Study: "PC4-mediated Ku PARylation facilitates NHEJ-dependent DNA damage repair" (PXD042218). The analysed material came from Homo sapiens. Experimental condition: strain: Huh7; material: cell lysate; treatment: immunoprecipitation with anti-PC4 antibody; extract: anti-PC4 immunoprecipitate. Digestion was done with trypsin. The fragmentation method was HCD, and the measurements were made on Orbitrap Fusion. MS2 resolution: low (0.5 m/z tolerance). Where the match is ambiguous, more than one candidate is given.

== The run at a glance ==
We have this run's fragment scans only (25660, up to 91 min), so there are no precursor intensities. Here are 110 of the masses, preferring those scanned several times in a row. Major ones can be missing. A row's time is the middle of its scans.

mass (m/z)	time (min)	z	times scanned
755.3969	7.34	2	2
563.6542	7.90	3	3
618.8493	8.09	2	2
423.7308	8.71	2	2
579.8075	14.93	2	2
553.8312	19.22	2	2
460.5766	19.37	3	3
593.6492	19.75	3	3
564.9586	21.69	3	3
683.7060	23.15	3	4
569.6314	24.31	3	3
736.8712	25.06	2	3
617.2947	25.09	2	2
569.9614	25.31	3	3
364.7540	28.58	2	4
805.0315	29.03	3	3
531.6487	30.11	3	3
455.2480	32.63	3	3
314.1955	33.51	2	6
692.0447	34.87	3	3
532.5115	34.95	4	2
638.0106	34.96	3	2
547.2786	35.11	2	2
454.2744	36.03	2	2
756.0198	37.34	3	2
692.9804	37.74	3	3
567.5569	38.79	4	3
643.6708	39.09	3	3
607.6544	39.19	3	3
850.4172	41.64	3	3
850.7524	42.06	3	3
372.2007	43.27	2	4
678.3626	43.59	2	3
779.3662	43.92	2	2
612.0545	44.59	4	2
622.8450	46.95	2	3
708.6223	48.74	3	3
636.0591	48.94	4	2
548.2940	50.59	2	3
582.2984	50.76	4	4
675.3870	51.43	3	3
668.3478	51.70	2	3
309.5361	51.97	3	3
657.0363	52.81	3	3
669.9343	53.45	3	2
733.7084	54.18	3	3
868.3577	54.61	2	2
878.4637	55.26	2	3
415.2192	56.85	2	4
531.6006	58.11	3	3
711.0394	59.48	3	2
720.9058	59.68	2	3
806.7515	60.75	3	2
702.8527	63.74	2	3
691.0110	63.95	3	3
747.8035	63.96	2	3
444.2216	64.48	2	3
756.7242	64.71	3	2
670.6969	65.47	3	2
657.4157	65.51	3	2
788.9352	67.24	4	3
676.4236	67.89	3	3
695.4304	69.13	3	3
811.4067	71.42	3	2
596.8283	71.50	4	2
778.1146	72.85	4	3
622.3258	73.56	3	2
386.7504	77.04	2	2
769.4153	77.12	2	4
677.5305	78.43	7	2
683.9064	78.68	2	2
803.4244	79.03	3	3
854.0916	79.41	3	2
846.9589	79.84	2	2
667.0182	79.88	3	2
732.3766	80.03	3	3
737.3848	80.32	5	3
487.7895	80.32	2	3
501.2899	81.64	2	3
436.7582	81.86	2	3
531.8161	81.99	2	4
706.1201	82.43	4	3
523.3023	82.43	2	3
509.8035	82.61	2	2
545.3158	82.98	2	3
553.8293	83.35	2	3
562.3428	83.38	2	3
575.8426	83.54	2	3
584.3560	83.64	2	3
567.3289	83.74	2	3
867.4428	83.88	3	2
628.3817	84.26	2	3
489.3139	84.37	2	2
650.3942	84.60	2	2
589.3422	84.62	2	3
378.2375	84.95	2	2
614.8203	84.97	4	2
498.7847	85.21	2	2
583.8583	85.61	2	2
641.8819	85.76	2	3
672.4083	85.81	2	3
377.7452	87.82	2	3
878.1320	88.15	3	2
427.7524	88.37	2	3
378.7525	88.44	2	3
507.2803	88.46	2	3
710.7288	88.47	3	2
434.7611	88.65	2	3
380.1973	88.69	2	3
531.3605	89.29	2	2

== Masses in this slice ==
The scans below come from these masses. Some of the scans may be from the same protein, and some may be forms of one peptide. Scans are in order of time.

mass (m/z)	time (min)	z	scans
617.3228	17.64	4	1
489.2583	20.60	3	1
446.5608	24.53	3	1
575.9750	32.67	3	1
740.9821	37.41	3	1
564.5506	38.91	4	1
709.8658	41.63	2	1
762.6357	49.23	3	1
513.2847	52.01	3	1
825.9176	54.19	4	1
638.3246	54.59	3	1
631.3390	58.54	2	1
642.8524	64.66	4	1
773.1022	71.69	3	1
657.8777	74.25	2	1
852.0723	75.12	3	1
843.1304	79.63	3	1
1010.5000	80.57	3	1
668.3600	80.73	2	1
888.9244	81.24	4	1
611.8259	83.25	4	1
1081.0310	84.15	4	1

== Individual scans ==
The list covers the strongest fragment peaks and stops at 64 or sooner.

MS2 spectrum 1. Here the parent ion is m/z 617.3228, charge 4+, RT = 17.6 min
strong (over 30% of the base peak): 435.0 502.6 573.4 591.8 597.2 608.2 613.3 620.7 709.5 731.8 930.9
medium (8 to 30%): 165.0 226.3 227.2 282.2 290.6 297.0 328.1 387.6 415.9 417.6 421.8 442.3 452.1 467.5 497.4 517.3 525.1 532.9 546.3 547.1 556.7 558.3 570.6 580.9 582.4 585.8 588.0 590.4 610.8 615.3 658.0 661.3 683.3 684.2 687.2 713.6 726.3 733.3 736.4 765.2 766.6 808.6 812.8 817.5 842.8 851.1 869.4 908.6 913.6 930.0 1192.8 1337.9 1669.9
Fragment assignments: 546.3 = y4, 1192.8 = y10, 597.2 = y10(2+), 661.3 = y11(2+), 709.5 = y12(2+), 502.6 = y13(3+), 817.5 = y14(2+), 930.0 = y16(2+), 620.7 = y16(3+), 608.2 = b5, 525.1 = b9(2+), 684.2 = b18(3+), 808.6 = y14-18(2+), 226.3 = b2-18, 590.4 = b5-18, 687.2 = b6-18, 435.0 = y7(2+) or y11-18(3+), 573.4 = b10(2+) or b15-18(3+), 588.0 = y10-18(2+) or y15(3+)
Leading candidate: KDHNIPQESPKPVKHQGELER
Est. probability: 99%
Competing matches: -
From: Isoform 4 of Myosin-10 (MYH10, P35580-4)

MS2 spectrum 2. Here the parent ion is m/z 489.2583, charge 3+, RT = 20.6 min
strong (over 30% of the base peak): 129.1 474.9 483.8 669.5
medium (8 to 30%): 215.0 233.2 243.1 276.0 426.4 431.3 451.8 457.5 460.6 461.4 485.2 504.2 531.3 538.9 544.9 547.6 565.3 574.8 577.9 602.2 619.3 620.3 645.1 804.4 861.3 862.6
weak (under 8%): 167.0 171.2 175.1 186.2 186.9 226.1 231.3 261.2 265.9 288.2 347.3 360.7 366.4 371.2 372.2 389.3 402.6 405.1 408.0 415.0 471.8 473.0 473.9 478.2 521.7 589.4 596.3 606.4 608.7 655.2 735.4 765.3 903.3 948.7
Fragment assignments: 175.1 = y1, 405.1 = y3, 504.2 = y4, 619.3 = y5, 804.4 = y7, 402.6 = y7(2+), 861.3 = y8, 431.3 = y8(2+), 474.9 = y9(2+), 669.5 = y12(2+), 531.3 = b10(2+), 602.2 = y5-17, 371.2 = b3-18, 276.0 = y2 or b2, 620.3 = y5 13C
Leading candidate: KFLESGGKDVETR
Est. probability: 99%
Competing matches: -
From: PTB domain-containing engulfment adapter protein 1 (GULP1, Q9UBP9)

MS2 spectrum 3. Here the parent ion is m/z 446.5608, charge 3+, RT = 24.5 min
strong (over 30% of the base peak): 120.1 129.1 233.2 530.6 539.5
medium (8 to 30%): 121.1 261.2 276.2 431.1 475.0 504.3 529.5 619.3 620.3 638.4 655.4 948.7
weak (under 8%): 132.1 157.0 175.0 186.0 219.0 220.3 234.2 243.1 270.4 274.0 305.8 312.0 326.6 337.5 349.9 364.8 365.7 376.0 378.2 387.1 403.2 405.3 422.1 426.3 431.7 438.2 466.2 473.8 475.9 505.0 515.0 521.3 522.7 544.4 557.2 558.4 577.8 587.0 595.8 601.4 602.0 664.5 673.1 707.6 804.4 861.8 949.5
Against scan 2, the neutral mass is about 128.09 Da lighter. Shared peaks include that scan's y3, y4, y5, y7, y8(2+) and y9(2+).
Fragment assignments: 276.2 = y2, 405.3 = y3, 504.3 = y4, 619.3 = y5, 804.4 = y7, 431.1 = y8(2+), 948.7 = y9, 475.0 = y9(2+), 539.5 = y10(2+), 595.8 = y11(2+), 261.2 = b2, 601.4 = y5-18, 243.1 = b2-18, 233.2 = a2, 120.1 = immonium F, 949.5 = y9 13C
Leading candidate: FLESGGKDVETR
Est. probability: 99%
Competing matches: -
From: PTB domain-containing engulfment adapter protein 1 (GULP1, Q9UBP9)

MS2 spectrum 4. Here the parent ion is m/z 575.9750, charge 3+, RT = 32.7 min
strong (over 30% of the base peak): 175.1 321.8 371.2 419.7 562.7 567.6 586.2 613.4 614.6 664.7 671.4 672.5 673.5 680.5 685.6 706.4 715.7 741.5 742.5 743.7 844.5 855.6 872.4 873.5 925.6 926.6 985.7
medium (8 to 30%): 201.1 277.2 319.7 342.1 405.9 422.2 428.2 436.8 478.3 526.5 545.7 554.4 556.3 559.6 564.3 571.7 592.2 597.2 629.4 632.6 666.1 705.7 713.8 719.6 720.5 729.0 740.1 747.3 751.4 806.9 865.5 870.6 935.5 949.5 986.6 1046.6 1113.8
Fragment assignments: 175.1 = y1, 556.3 = y4, 741.5 = y6, 925.6 = y8, 562.7 = y10(2+), 673.5 = b6, 872.4 = b8, 436.8 = b8(2+), 985.7 = b9, 1113.8 = b10, 586.2 = b11(2+), 613.4 = y5 or y11(2+), 873.5 = b8 13C, 986.6 = b9 13C
Leading candidate: NTRETAQAIKGMHIR
Est. probability: 99%
Competing matches: -
From: Large ribosomal subunit protein uL22 (RPL17, P18621)

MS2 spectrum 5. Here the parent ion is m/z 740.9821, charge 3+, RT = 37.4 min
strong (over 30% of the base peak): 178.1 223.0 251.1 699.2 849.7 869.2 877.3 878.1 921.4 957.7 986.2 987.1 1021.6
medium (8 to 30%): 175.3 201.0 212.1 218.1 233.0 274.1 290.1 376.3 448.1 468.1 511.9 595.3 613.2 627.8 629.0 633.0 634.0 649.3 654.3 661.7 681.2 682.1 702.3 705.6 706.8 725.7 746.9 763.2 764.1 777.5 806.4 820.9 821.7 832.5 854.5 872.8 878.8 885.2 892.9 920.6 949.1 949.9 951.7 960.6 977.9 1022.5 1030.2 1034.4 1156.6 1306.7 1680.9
Fragment assignments: 175.3 = y1, 705.6 = y5, 920.6 = y7, 1021.6 = y8, 699.2 = y11(2+), 820.9 = y13(2+), 877.3 = y15(2+), 957.7 = y16(2+), 986.2 = y17(2+), 251.1 = b2, 468.1 = b4, 290.1 = b3-18, 921.4 = b9-18, 223.0 = a2, 1022.5 = y8 13C
Leading candidate: YSGC[Carbamidomethyl]GGNENNFTSKQEC[Carbamidomethyl]LR
Est. probability: 99%
Competing matches: -
From: Tissue factor pathway inhibitor (TFPI, P10646)

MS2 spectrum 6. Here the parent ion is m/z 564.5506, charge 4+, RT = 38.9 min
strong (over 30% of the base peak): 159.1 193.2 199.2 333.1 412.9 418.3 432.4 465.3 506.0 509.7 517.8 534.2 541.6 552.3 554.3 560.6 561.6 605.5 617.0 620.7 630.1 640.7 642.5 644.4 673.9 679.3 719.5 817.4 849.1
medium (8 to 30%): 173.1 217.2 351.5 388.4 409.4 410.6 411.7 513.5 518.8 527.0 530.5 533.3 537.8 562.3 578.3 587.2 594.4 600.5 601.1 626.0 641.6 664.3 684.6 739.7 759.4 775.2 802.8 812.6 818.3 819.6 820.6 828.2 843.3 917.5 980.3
Fragment assignments: 333.1 = y3, 432.4 = y4, 817.4 = y7, 409.4 = y7(2+), 418.3 = y11(3+), 679.3 = y18(3+), 578.3 = b5, 819.6 = b7, 193.2 = a2, 159.1 = immonium W
Leading candidate: GYWGNKIGKPHTVPC[Carbamidomethyl]KVTGR
Est. probability: 99%
Competing matches: -
From: Small ribosomal subunit protein uS5 (RPS2, P15880)

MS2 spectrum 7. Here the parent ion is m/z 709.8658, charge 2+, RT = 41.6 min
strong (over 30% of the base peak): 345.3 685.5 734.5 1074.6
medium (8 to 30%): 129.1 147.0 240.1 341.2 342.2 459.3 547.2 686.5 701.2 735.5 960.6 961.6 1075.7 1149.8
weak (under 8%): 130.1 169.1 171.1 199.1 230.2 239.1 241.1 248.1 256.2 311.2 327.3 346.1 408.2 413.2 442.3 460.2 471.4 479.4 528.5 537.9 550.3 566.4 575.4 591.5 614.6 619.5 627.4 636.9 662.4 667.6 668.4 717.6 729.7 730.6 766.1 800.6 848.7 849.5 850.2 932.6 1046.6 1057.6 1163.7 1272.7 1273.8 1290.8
Fragment assignments: 147.0 = y1, 248.1 = y2, 345.3 = y3, 459.3 = y4, 685.5 = y6, 800.6 = y7, 1163.7 = y10, 256.2 = b2, 619.5 = b5, 734.5 = b6, 960.6 = b8, 1074.6 = b9, 1272.7 = b11, 129.1 = y1-18, 230.2 = y2-18, 327.3 = y3-18, 442.3 = y4-17, 1057.6 = b9-17, 591.5 = a5, 932.6 = a8, 1046.6 = a9, 701.2 = p-18(2+), 460.2 = y4 13C, 686.5 = y6 13C, 735.5 = b6 13C, 961.6 = b8 13C, 1075.7 = b9 13C, 1273.8 = b11 13C
Leading candidate: VRYSLDPENPTK
Est. probability: 99%
Competing matches: -
From: Large ribosomal subunit protein uL22 (RPL17, P18621)

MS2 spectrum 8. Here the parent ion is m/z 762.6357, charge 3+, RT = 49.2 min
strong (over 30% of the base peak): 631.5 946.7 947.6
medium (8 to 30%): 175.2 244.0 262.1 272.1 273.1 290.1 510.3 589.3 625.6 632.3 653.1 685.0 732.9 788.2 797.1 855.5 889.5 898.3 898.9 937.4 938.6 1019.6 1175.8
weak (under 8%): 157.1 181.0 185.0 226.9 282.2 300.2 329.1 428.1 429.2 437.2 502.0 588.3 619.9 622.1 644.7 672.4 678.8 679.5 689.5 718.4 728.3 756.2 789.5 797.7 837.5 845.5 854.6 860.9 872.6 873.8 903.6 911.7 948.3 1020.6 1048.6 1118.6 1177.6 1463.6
Fragment assignments: none
Leading candidate: no confident match

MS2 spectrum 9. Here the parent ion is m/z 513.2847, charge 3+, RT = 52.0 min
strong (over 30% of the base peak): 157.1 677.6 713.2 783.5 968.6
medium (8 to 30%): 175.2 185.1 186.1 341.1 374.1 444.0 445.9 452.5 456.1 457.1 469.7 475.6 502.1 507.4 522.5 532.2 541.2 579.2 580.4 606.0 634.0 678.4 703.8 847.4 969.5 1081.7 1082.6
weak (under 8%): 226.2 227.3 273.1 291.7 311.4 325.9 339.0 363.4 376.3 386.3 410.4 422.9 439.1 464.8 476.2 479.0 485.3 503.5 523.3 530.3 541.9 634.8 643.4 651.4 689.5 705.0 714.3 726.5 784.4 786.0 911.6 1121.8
Fragment assignments: 175.2 = y1, 226.2 = y3(2+), 522.5 = y4, 579.2 = y5, 726.5 = y6, 783.5 = y7, 911.6 = y8, 968.6 = y9, 1081.7 = y10, 541.2 = y10(2+), 634.0 = y12(2+), 677.6 = y13(2+), 713.2 = y14(2+), 185.1 = b2, 457.1 = b5, 157.1 = a2 or y1-18, 507.4 = p-18(3+), 784.4 = y7 13C, 969.5 = y9 13C, 1082.6 = y10 13C
Leading candidate: LASGKLGKGFGAFER
Est. probability: 99%
Competing matches: -
From: Protein AATF (AATF, Q9NY61)

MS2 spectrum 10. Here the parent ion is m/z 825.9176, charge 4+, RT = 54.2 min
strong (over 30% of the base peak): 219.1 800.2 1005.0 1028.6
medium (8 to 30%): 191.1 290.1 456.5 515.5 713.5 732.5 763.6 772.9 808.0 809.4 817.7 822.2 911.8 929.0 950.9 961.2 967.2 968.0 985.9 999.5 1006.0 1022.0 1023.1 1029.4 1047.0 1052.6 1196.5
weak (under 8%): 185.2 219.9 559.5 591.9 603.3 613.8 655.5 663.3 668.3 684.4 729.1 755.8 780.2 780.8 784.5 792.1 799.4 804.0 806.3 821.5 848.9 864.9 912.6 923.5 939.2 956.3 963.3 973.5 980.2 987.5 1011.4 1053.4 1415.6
Fragment assignments: none
Leading candidate: unassigned

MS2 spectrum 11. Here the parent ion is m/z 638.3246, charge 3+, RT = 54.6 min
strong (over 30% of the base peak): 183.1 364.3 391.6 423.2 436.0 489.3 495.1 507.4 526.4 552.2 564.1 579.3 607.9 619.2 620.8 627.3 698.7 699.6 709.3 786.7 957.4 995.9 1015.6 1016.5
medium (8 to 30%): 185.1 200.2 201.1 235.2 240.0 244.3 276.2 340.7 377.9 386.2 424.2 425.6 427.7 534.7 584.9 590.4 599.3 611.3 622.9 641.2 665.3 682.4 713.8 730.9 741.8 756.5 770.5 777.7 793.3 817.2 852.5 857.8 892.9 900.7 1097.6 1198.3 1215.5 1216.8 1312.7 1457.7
Fragment assignments: 276.2 = y2, 423.2 = y3, 552.2 = y4, 786.7 = y6, 900.7 = y7, 1015.6 = y8, 1457.7 = y12, 857.8 = y15(2+), 200.2 = b2, 698.7 = b7, 507.4 = b10(2+), 607.9 = b12(2+), 682.4 = y5-17, 1097.6 = y9-17, 391.6 = b8-18(2+)
Leading candidate: KAAGKELTVDNSFEFEK
Est. probability: 99%
Competing matches: -
From: Probable ribosome biogenesis protein RLP24 (RSL24D1, Q9UHA3)

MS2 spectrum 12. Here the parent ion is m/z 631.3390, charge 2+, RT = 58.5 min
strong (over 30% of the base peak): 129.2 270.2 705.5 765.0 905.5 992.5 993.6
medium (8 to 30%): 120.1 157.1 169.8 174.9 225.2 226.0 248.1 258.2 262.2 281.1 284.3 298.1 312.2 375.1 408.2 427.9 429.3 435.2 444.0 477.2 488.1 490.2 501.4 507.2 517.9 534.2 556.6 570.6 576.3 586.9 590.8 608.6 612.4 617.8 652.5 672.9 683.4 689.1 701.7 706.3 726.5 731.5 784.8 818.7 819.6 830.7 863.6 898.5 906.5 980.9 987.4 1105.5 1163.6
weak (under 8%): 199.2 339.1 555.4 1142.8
Fragment assignments: 262.2 = y2, 477.2 = y4, 705.5 = y6, 818.7 = y7, 905.5 = y8, 992.5 = y9, 1105.5 = y10, 157.1 = b2, 270.2 = b3, 339.1 = b4-18, 129.2 = a2, 706.3 = y6 13C, 906.5 = y8 13C, 993.6 = y9 13C
Leading candidate: VGISSIDISQSR
Est. probability: 99%
Competing matches: -
From: Proline-rich protein 11 (PRR11, Q96HE9)

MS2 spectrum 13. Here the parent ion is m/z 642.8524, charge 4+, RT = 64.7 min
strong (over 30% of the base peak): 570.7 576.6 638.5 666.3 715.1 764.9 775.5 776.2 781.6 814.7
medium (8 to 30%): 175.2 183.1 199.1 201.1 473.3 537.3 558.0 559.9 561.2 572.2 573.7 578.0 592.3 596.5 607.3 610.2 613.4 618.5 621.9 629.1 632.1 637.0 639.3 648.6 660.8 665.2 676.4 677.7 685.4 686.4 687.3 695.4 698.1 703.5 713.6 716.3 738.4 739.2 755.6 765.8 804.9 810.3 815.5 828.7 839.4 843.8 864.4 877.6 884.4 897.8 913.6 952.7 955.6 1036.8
Fragment assignments: 175.2 = y1, 473.3 = y4, 814.7 = y7, 558.0 = y9(2+), 715.1 = y12(2+), 764.9 = y13(2+), 828.7 = y14(2+), 864.4 = y15(2+), 576.6 = y15(3+), 781.6 = y21(3+), 713.6 = b7, 913.6 = b9, 570.7 = b11(2+), 695.4 = b7-18, 638.5 = p-18(4+)
Leading candidate: KVQAAQSEAKVVSQYHELVVQAR
Est. probability: 99%
Competing matches: -
From: MICOS complex subunit MIC60 (IMMT, Q16891)

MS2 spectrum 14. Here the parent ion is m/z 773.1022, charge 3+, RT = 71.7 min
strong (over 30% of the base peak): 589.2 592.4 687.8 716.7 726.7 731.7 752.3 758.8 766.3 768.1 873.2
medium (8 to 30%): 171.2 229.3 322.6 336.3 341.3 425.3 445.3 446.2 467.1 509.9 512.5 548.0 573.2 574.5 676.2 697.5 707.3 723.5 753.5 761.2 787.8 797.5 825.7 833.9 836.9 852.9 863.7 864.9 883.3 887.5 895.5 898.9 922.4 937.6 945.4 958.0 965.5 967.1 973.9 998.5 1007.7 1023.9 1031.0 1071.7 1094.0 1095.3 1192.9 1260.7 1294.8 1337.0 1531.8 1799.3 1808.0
Fragment assignments: 445.3 = y4, 787.8 = y7, 1023.9 = y9, 512.5 = y9(2+), 752.3 = b7, 1294.8 = b12, 716.7 = b13(2+), 766.3 = b14(2+), 873.2 = b16(2+)
Leading candidate: ARNPLVTVSDLQHVTLKPNSK
Est. probability: 90%
Competing matches: -
From: Proline-rich protein 11 (PRR11, Q96HE9)

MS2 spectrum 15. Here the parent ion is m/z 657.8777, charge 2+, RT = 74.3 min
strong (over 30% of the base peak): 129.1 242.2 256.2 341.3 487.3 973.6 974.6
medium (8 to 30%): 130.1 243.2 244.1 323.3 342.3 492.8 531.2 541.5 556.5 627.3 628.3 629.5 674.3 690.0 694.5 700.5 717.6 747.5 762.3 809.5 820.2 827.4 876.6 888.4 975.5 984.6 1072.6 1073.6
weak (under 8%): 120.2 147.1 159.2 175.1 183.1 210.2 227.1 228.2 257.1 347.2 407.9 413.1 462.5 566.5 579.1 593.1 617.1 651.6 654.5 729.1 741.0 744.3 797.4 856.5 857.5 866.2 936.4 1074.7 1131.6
Fragment assignments: 147.1 = y1, 341.3 = y3, 566.5 = y5, 876.6 = y7, 1072.6 = y9, 243.2 = b2, 129.1 = y1-18, 227.1 = y2-17, 323.3 = b3-17 or y3-18, 120.2 = immonium F
Leading candidate: NKPVFYPKPPK
Est. probability: 95%
Competing matches: -
From: Sperm-associated microtubule inner protein 4 (SPMIP4, Q8N865)

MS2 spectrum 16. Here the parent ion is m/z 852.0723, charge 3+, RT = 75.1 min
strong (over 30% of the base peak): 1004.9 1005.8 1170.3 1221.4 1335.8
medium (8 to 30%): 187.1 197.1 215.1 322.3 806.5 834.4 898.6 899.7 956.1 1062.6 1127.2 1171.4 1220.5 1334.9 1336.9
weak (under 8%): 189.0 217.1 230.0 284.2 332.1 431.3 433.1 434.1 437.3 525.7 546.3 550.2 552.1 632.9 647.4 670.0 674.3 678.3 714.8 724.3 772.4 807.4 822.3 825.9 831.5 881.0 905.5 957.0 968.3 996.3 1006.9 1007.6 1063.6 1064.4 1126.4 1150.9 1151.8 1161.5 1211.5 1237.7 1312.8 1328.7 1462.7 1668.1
Fragment assignments: 322.3 = y2, 678.3 = y5, 806.5 = y6, 905.5 = y7, 1237.7 = y11, 1334.9 = y12, 834.4 = y15(2+), 898.6 = y16(2+), 956.1 = y17(2+), 1004.9 = y18(2+), 1170.3 = y21(2+), 1220.5 = y22(2+), 215.1 = b2, 431.3 = b4, 546.3 = b5, 197.1 = b2-18, 284.2 = b3-18, 187.1 = a2, 807.4 = y6 13C
Leading candidate: ITSEN[Deamidated]PDEGFKPSSGTVQELNFR via the M+1 peak
Est. probability: 50%
Competing matches: ITSEN[Deamidated]PDEGFKPSSGTVQELN[Deamidated]FR (confidence 30%)
A deamidated peptide is hard to tell from a heavier isotope of the unmodified one.
From: Acetyl-CoA carboxylase 1 (ACACA, Q13085) (or a close relative), if the peptide is right

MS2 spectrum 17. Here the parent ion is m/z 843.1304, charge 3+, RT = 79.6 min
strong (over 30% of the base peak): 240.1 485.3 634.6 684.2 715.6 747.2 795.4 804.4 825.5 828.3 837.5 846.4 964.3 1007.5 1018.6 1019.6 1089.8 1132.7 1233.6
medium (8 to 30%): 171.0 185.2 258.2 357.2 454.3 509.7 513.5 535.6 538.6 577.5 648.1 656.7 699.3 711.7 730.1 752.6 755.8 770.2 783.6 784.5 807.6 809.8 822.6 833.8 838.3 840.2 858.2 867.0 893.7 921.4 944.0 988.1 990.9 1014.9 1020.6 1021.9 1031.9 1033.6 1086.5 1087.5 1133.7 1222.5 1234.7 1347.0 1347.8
Fragment assignments: 921.4 = y8, 1018.6 = y9, 1132.7 = y10, 1233.6 = y11, 1086.5 = y20(2+), 258.2 = b3, 357.2 = b4, 784.5 = b8, 648.1 = b13(2+), 755.8 = b15(2+), 656.7 = b19(3+), 485.3 = b5 or b10(2+), 804.4 = b16(2+) or y7-18, 837.5 = p-18(3+), 1019.6 = y9 13C, 1133.7 = y10 13C, 1234.7 = y11 13C
Leading candidate: VSAVKADLGKIVLTNPVC[Carbamidomethyl]TEVGEK
Est. probability: 90%
Competing matches: -
From: Eukaryotic translation initiation factor 2 subunit 3 (EIF2S3, P41091) (or a close relative)

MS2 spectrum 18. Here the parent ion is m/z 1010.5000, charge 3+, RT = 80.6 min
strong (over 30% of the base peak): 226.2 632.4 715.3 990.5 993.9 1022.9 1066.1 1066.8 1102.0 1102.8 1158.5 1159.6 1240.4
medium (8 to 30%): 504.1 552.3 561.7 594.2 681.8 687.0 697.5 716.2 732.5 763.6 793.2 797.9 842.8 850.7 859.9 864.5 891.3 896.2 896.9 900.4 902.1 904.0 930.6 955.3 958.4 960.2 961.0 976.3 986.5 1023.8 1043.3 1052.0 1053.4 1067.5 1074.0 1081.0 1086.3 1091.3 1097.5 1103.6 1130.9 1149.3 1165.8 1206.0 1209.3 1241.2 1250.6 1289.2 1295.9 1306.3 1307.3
Fragment assignments: 632.4 = y11(2+), 859.9 = y15(2+), 1022.9 = y18(2+), 1066.1 = y19(2+), 1102.0 = y20(2+), 1158.5 = y21(2+), 902.1 = y24(3+), 226.2 = b2, 552.3 = b5, 715.3 = b6, 986.5 = b9, 716.2 = b6 13C
Leading candidate: [Gln->pyro-Glu]-QNTPQYLASPLDQEVVPC[Carbamidomethyl]TPSHVGRPR
Est. probability: 90%
Competing matches: -
From: Histone-lysine N-methyltransferase, H3 lysine-79 specific (DOT1L, Q8TEK3)

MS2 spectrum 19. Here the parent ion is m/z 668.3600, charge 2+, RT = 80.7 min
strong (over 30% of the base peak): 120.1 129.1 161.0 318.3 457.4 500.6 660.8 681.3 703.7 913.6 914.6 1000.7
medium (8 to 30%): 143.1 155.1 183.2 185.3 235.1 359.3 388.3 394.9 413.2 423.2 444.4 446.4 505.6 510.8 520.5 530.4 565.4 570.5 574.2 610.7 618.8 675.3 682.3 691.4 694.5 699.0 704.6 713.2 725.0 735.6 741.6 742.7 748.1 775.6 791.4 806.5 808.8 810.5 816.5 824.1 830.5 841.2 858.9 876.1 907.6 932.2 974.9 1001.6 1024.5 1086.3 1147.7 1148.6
Fragment assignments: 388.3 = y4, 703.7 = y7, 816.5 = y8, 913.6 = y9, 457.4 = y9(2+), 1000.7 = y10, 1147.7 = y11, 423.2 = b4, 520.5 = b5, 129.1 = y1-18, 318.3 = b3-18, 161.0 = a2, 120.1 = immonium F, 704.6 = y7 13C, 914.6 = y9 13C, 1001.6 = y10 13C, 1148.6 = y11 13C
Leading candidate: STFSPISDIGLAK
Est. probability: 99%
Competing matches: -
From: Histone-lysine N-methyltransferase, H3 lysine-79 specific (DOT1L, Q8TEK3)

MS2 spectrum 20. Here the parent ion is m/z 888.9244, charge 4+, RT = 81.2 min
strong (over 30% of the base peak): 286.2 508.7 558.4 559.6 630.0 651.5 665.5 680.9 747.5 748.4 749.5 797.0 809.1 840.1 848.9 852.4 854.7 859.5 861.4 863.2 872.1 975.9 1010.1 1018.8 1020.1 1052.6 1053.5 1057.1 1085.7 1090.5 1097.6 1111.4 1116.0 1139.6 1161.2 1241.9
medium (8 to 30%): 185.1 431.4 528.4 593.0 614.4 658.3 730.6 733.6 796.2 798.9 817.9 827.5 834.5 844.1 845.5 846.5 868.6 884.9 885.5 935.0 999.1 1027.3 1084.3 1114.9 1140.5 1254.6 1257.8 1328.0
Fragment assignments: 748.4 = y6, 861.4 = y7, 431.4 = y7(2+), 1257.8 = y11, 558.4 = y15(3+), 286.2 = b3, 528.4 = b5, 859.5 = b8, 1097.6 = b10, 1254.6 = b22(2+)
Leading candidate: TALLESDEHTC[Carbamidomethyl]PTC[Carbamidomethyl]HQNDVSPDALIANKFLR
Est. probability: 90%
Competing matches: -
From: E3 ubiquitin-protein ligase RBBP6 (RBBP6, Q7Z6E9)

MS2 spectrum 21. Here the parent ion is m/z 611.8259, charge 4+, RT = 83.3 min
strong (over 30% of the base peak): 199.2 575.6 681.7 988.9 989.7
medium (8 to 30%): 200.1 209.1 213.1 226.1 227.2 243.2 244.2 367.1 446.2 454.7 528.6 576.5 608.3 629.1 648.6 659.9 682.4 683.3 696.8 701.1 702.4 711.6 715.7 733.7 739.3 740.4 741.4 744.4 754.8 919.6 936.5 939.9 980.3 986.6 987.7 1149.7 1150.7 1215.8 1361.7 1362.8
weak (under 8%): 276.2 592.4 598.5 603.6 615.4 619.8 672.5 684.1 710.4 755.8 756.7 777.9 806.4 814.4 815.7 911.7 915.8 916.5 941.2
Fragment assignments: 276.2 = y2, 446.2 = y4, 715.7 = y6, 814.4 = y7, 986.6 = y9, 1361.7 = y12, 681.7 = y12(2+), 454.7 = y12(3+), 754.8 = y13(2+), 608.3 = y16(3+), 939.9 = y17(2+), 988.9 = y18(2+), 740.4 = y20(3+), 777.9 = y21(3+), 936.5 = b9, 648.6 = b12(2+), 672.5 = y12-18(2+), 209.1 = b2-18, 199.2 = a2, 575.6 = y15(3+) or y10(2+), 702.4 = b7-18 or y19(3+), 1149.7 = y10 or b21(2+)
Leading candidate: LINKPGPDTFPDYGDVLRAVEK
Est. probability: 99%
Competing matches: -
From: Death domain-associated protein 6 (DAXX, Q9UER7)

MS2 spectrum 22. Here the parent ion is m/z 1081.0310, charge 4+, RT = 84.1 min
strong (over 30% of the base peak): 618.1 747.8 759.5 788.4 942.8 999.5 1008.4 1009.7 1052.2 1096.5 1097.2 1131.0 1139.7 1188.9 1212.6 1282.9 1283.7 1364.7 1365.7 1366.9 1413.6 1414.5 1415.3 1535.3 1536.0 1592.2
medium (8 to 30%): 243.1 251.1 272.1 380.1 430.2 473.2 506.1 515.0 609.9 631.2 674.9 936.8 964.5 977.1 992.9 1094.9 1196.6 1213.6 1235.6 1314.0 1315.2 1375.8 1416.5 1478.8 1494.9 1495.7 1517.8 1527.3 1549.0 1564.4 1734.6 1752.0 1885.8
Fragment assignments: 964.5 = y17(2+), 1008.4 = y18(2+), 1131.0 = y21(2+), 1212.6 = y22(2+), 1314.0 = y24(2+), 1364.7 = y25(2+), 1413.6 = y26(2+), 942.8 = y26(3+), 631.2 = b5, 759.5 = b6, 1139.7 = b9, 1494.9 = b12, 747.8 = b12(2+), 1196.6 = b21(2+), 1235.6 = b10-17, 272.1 = b3-17 or y2-17, 380.1 = b6(2+) or y7-18(2+)
Leading candidate: SNSWRQPPWLNQPTGFYASSSVQDFSRPPPQLVSTSNR via the M+2 peak
Est. probability: 75%
Competing matches: SNSWRQPPWLNQPTGFYASSSVQDFSRPPPQLVSTSN[Deamidated]R via the M+1 peak (confidence 5%); SNSWRQPPWLNQPTGFYASSSVQDFSRPPPQ[Deamidated]LVSTSNR via the M+1 peak (confidence 5%)
A deamidated peptide is hard to tell from a heavier isotope of the unmodified one.
From: LIM domain only protein 7 (LMO7, Q8WWI1)

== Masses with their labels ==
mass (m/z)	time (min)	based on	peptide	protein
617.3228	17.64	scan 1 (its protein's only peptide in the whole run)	KDHNIPQESPKPVKHQGELER	MYH10 (rests on one peptide)
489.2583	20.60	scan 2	KFLESGGKDVETR	GULP1
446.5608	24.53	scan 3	FLESGGKDVETR	GULP1
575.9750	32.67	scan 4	NTRETAQAIKGMHIR	RPL17
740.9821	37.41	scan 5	YSGC[Carbamidomethyl]GGNENNFTSKQEC[Carbamidomethyl]LR	TFPI
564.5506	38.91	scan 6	GYWGNKIGKPHTVPC[Carbamidomethyl]KVTGR	RPS2
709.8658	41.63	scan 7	VRYSLDPENPTK	RPL17
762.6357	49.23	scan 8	unlabelled	-
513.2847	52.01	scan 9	LASGKLGKGFGAFER	AATF
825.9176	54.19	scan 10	unlabelled	-
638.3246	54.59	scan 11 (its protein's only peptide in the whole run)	KAAGKELTVDNSFEFEK	RSL24D1 (rests on one peptide)
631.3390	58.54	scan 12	VGISSIDISQSR	PRR11
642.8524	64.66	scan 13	KVQAAQSEAKVVSQYHELVVQAR	IMMT
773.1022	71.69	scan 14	ARNPLVTVSDLQHVTLKPNSK	PRR11
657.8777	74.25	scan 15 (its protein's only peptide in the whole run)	NKPVFYPKPPK	SPMIP4 (rests on one peptide)
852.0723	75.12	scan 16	ITSEN[Deamidated]PDEGFKPSSGTVQELNFR via the M+1 peak (only a guess)	ACACA (or a close relative), if the peptide is right
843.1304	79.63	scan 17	VSAVKADLGKIVLTNPVC[Carbamidomethyl]TEVGEK	EIF2S3 (or a close relative)
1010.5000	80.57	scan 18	[Gln->pyro-Glu]-QNTPQYLASPLDQEVVPC[Carbamidomethyl]TPSHVGRPR	DOT1L
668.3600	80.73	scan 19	STFSPISDIGLAK	DOT1L
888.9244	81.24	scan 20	TALLESDEHTC[Carbamidomethyl]PTC[Carbamidomethyl]HQNDVSPDALIANKFLR	RBBP6
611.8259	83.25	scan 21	LINKPGPDTFPDYGDVLRAVEK	DAXX
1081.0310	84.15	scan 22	SNSWRQPPWLNQPTGFYASSSVQDFSRPPPQLVSTSNR via the M+2 peak (uncertain)	LMO7

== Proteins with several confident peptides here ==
- Scans 2 and 3: 2 peptides of PTB domain-containing engulfment adapter protein 1 (GULP1, Q9UBP9). These scans cover residues 151-163 of its 304 residues.
- Scans 4 and 7: 2 peptides of Large ribosomal subunit protein uL22 (RPL17, P18621). These scans cover residues 2-13 and 28-42 of its 184 residues.
- Scans 12 and 14: 2 peptides of Proline-rich protein 11 (PRR11, Q96HE9). These scans cover residues 44-55 and 255-275 of its 360 residues.
- Scans 18 and 19: 2 peptides of Histone-lysine N-methyltransferase, H3 lysine-79 specific (DOT1L, Q8TEK3). These scans cover residues 733-759 and 1243-1255 of its 1537 residues.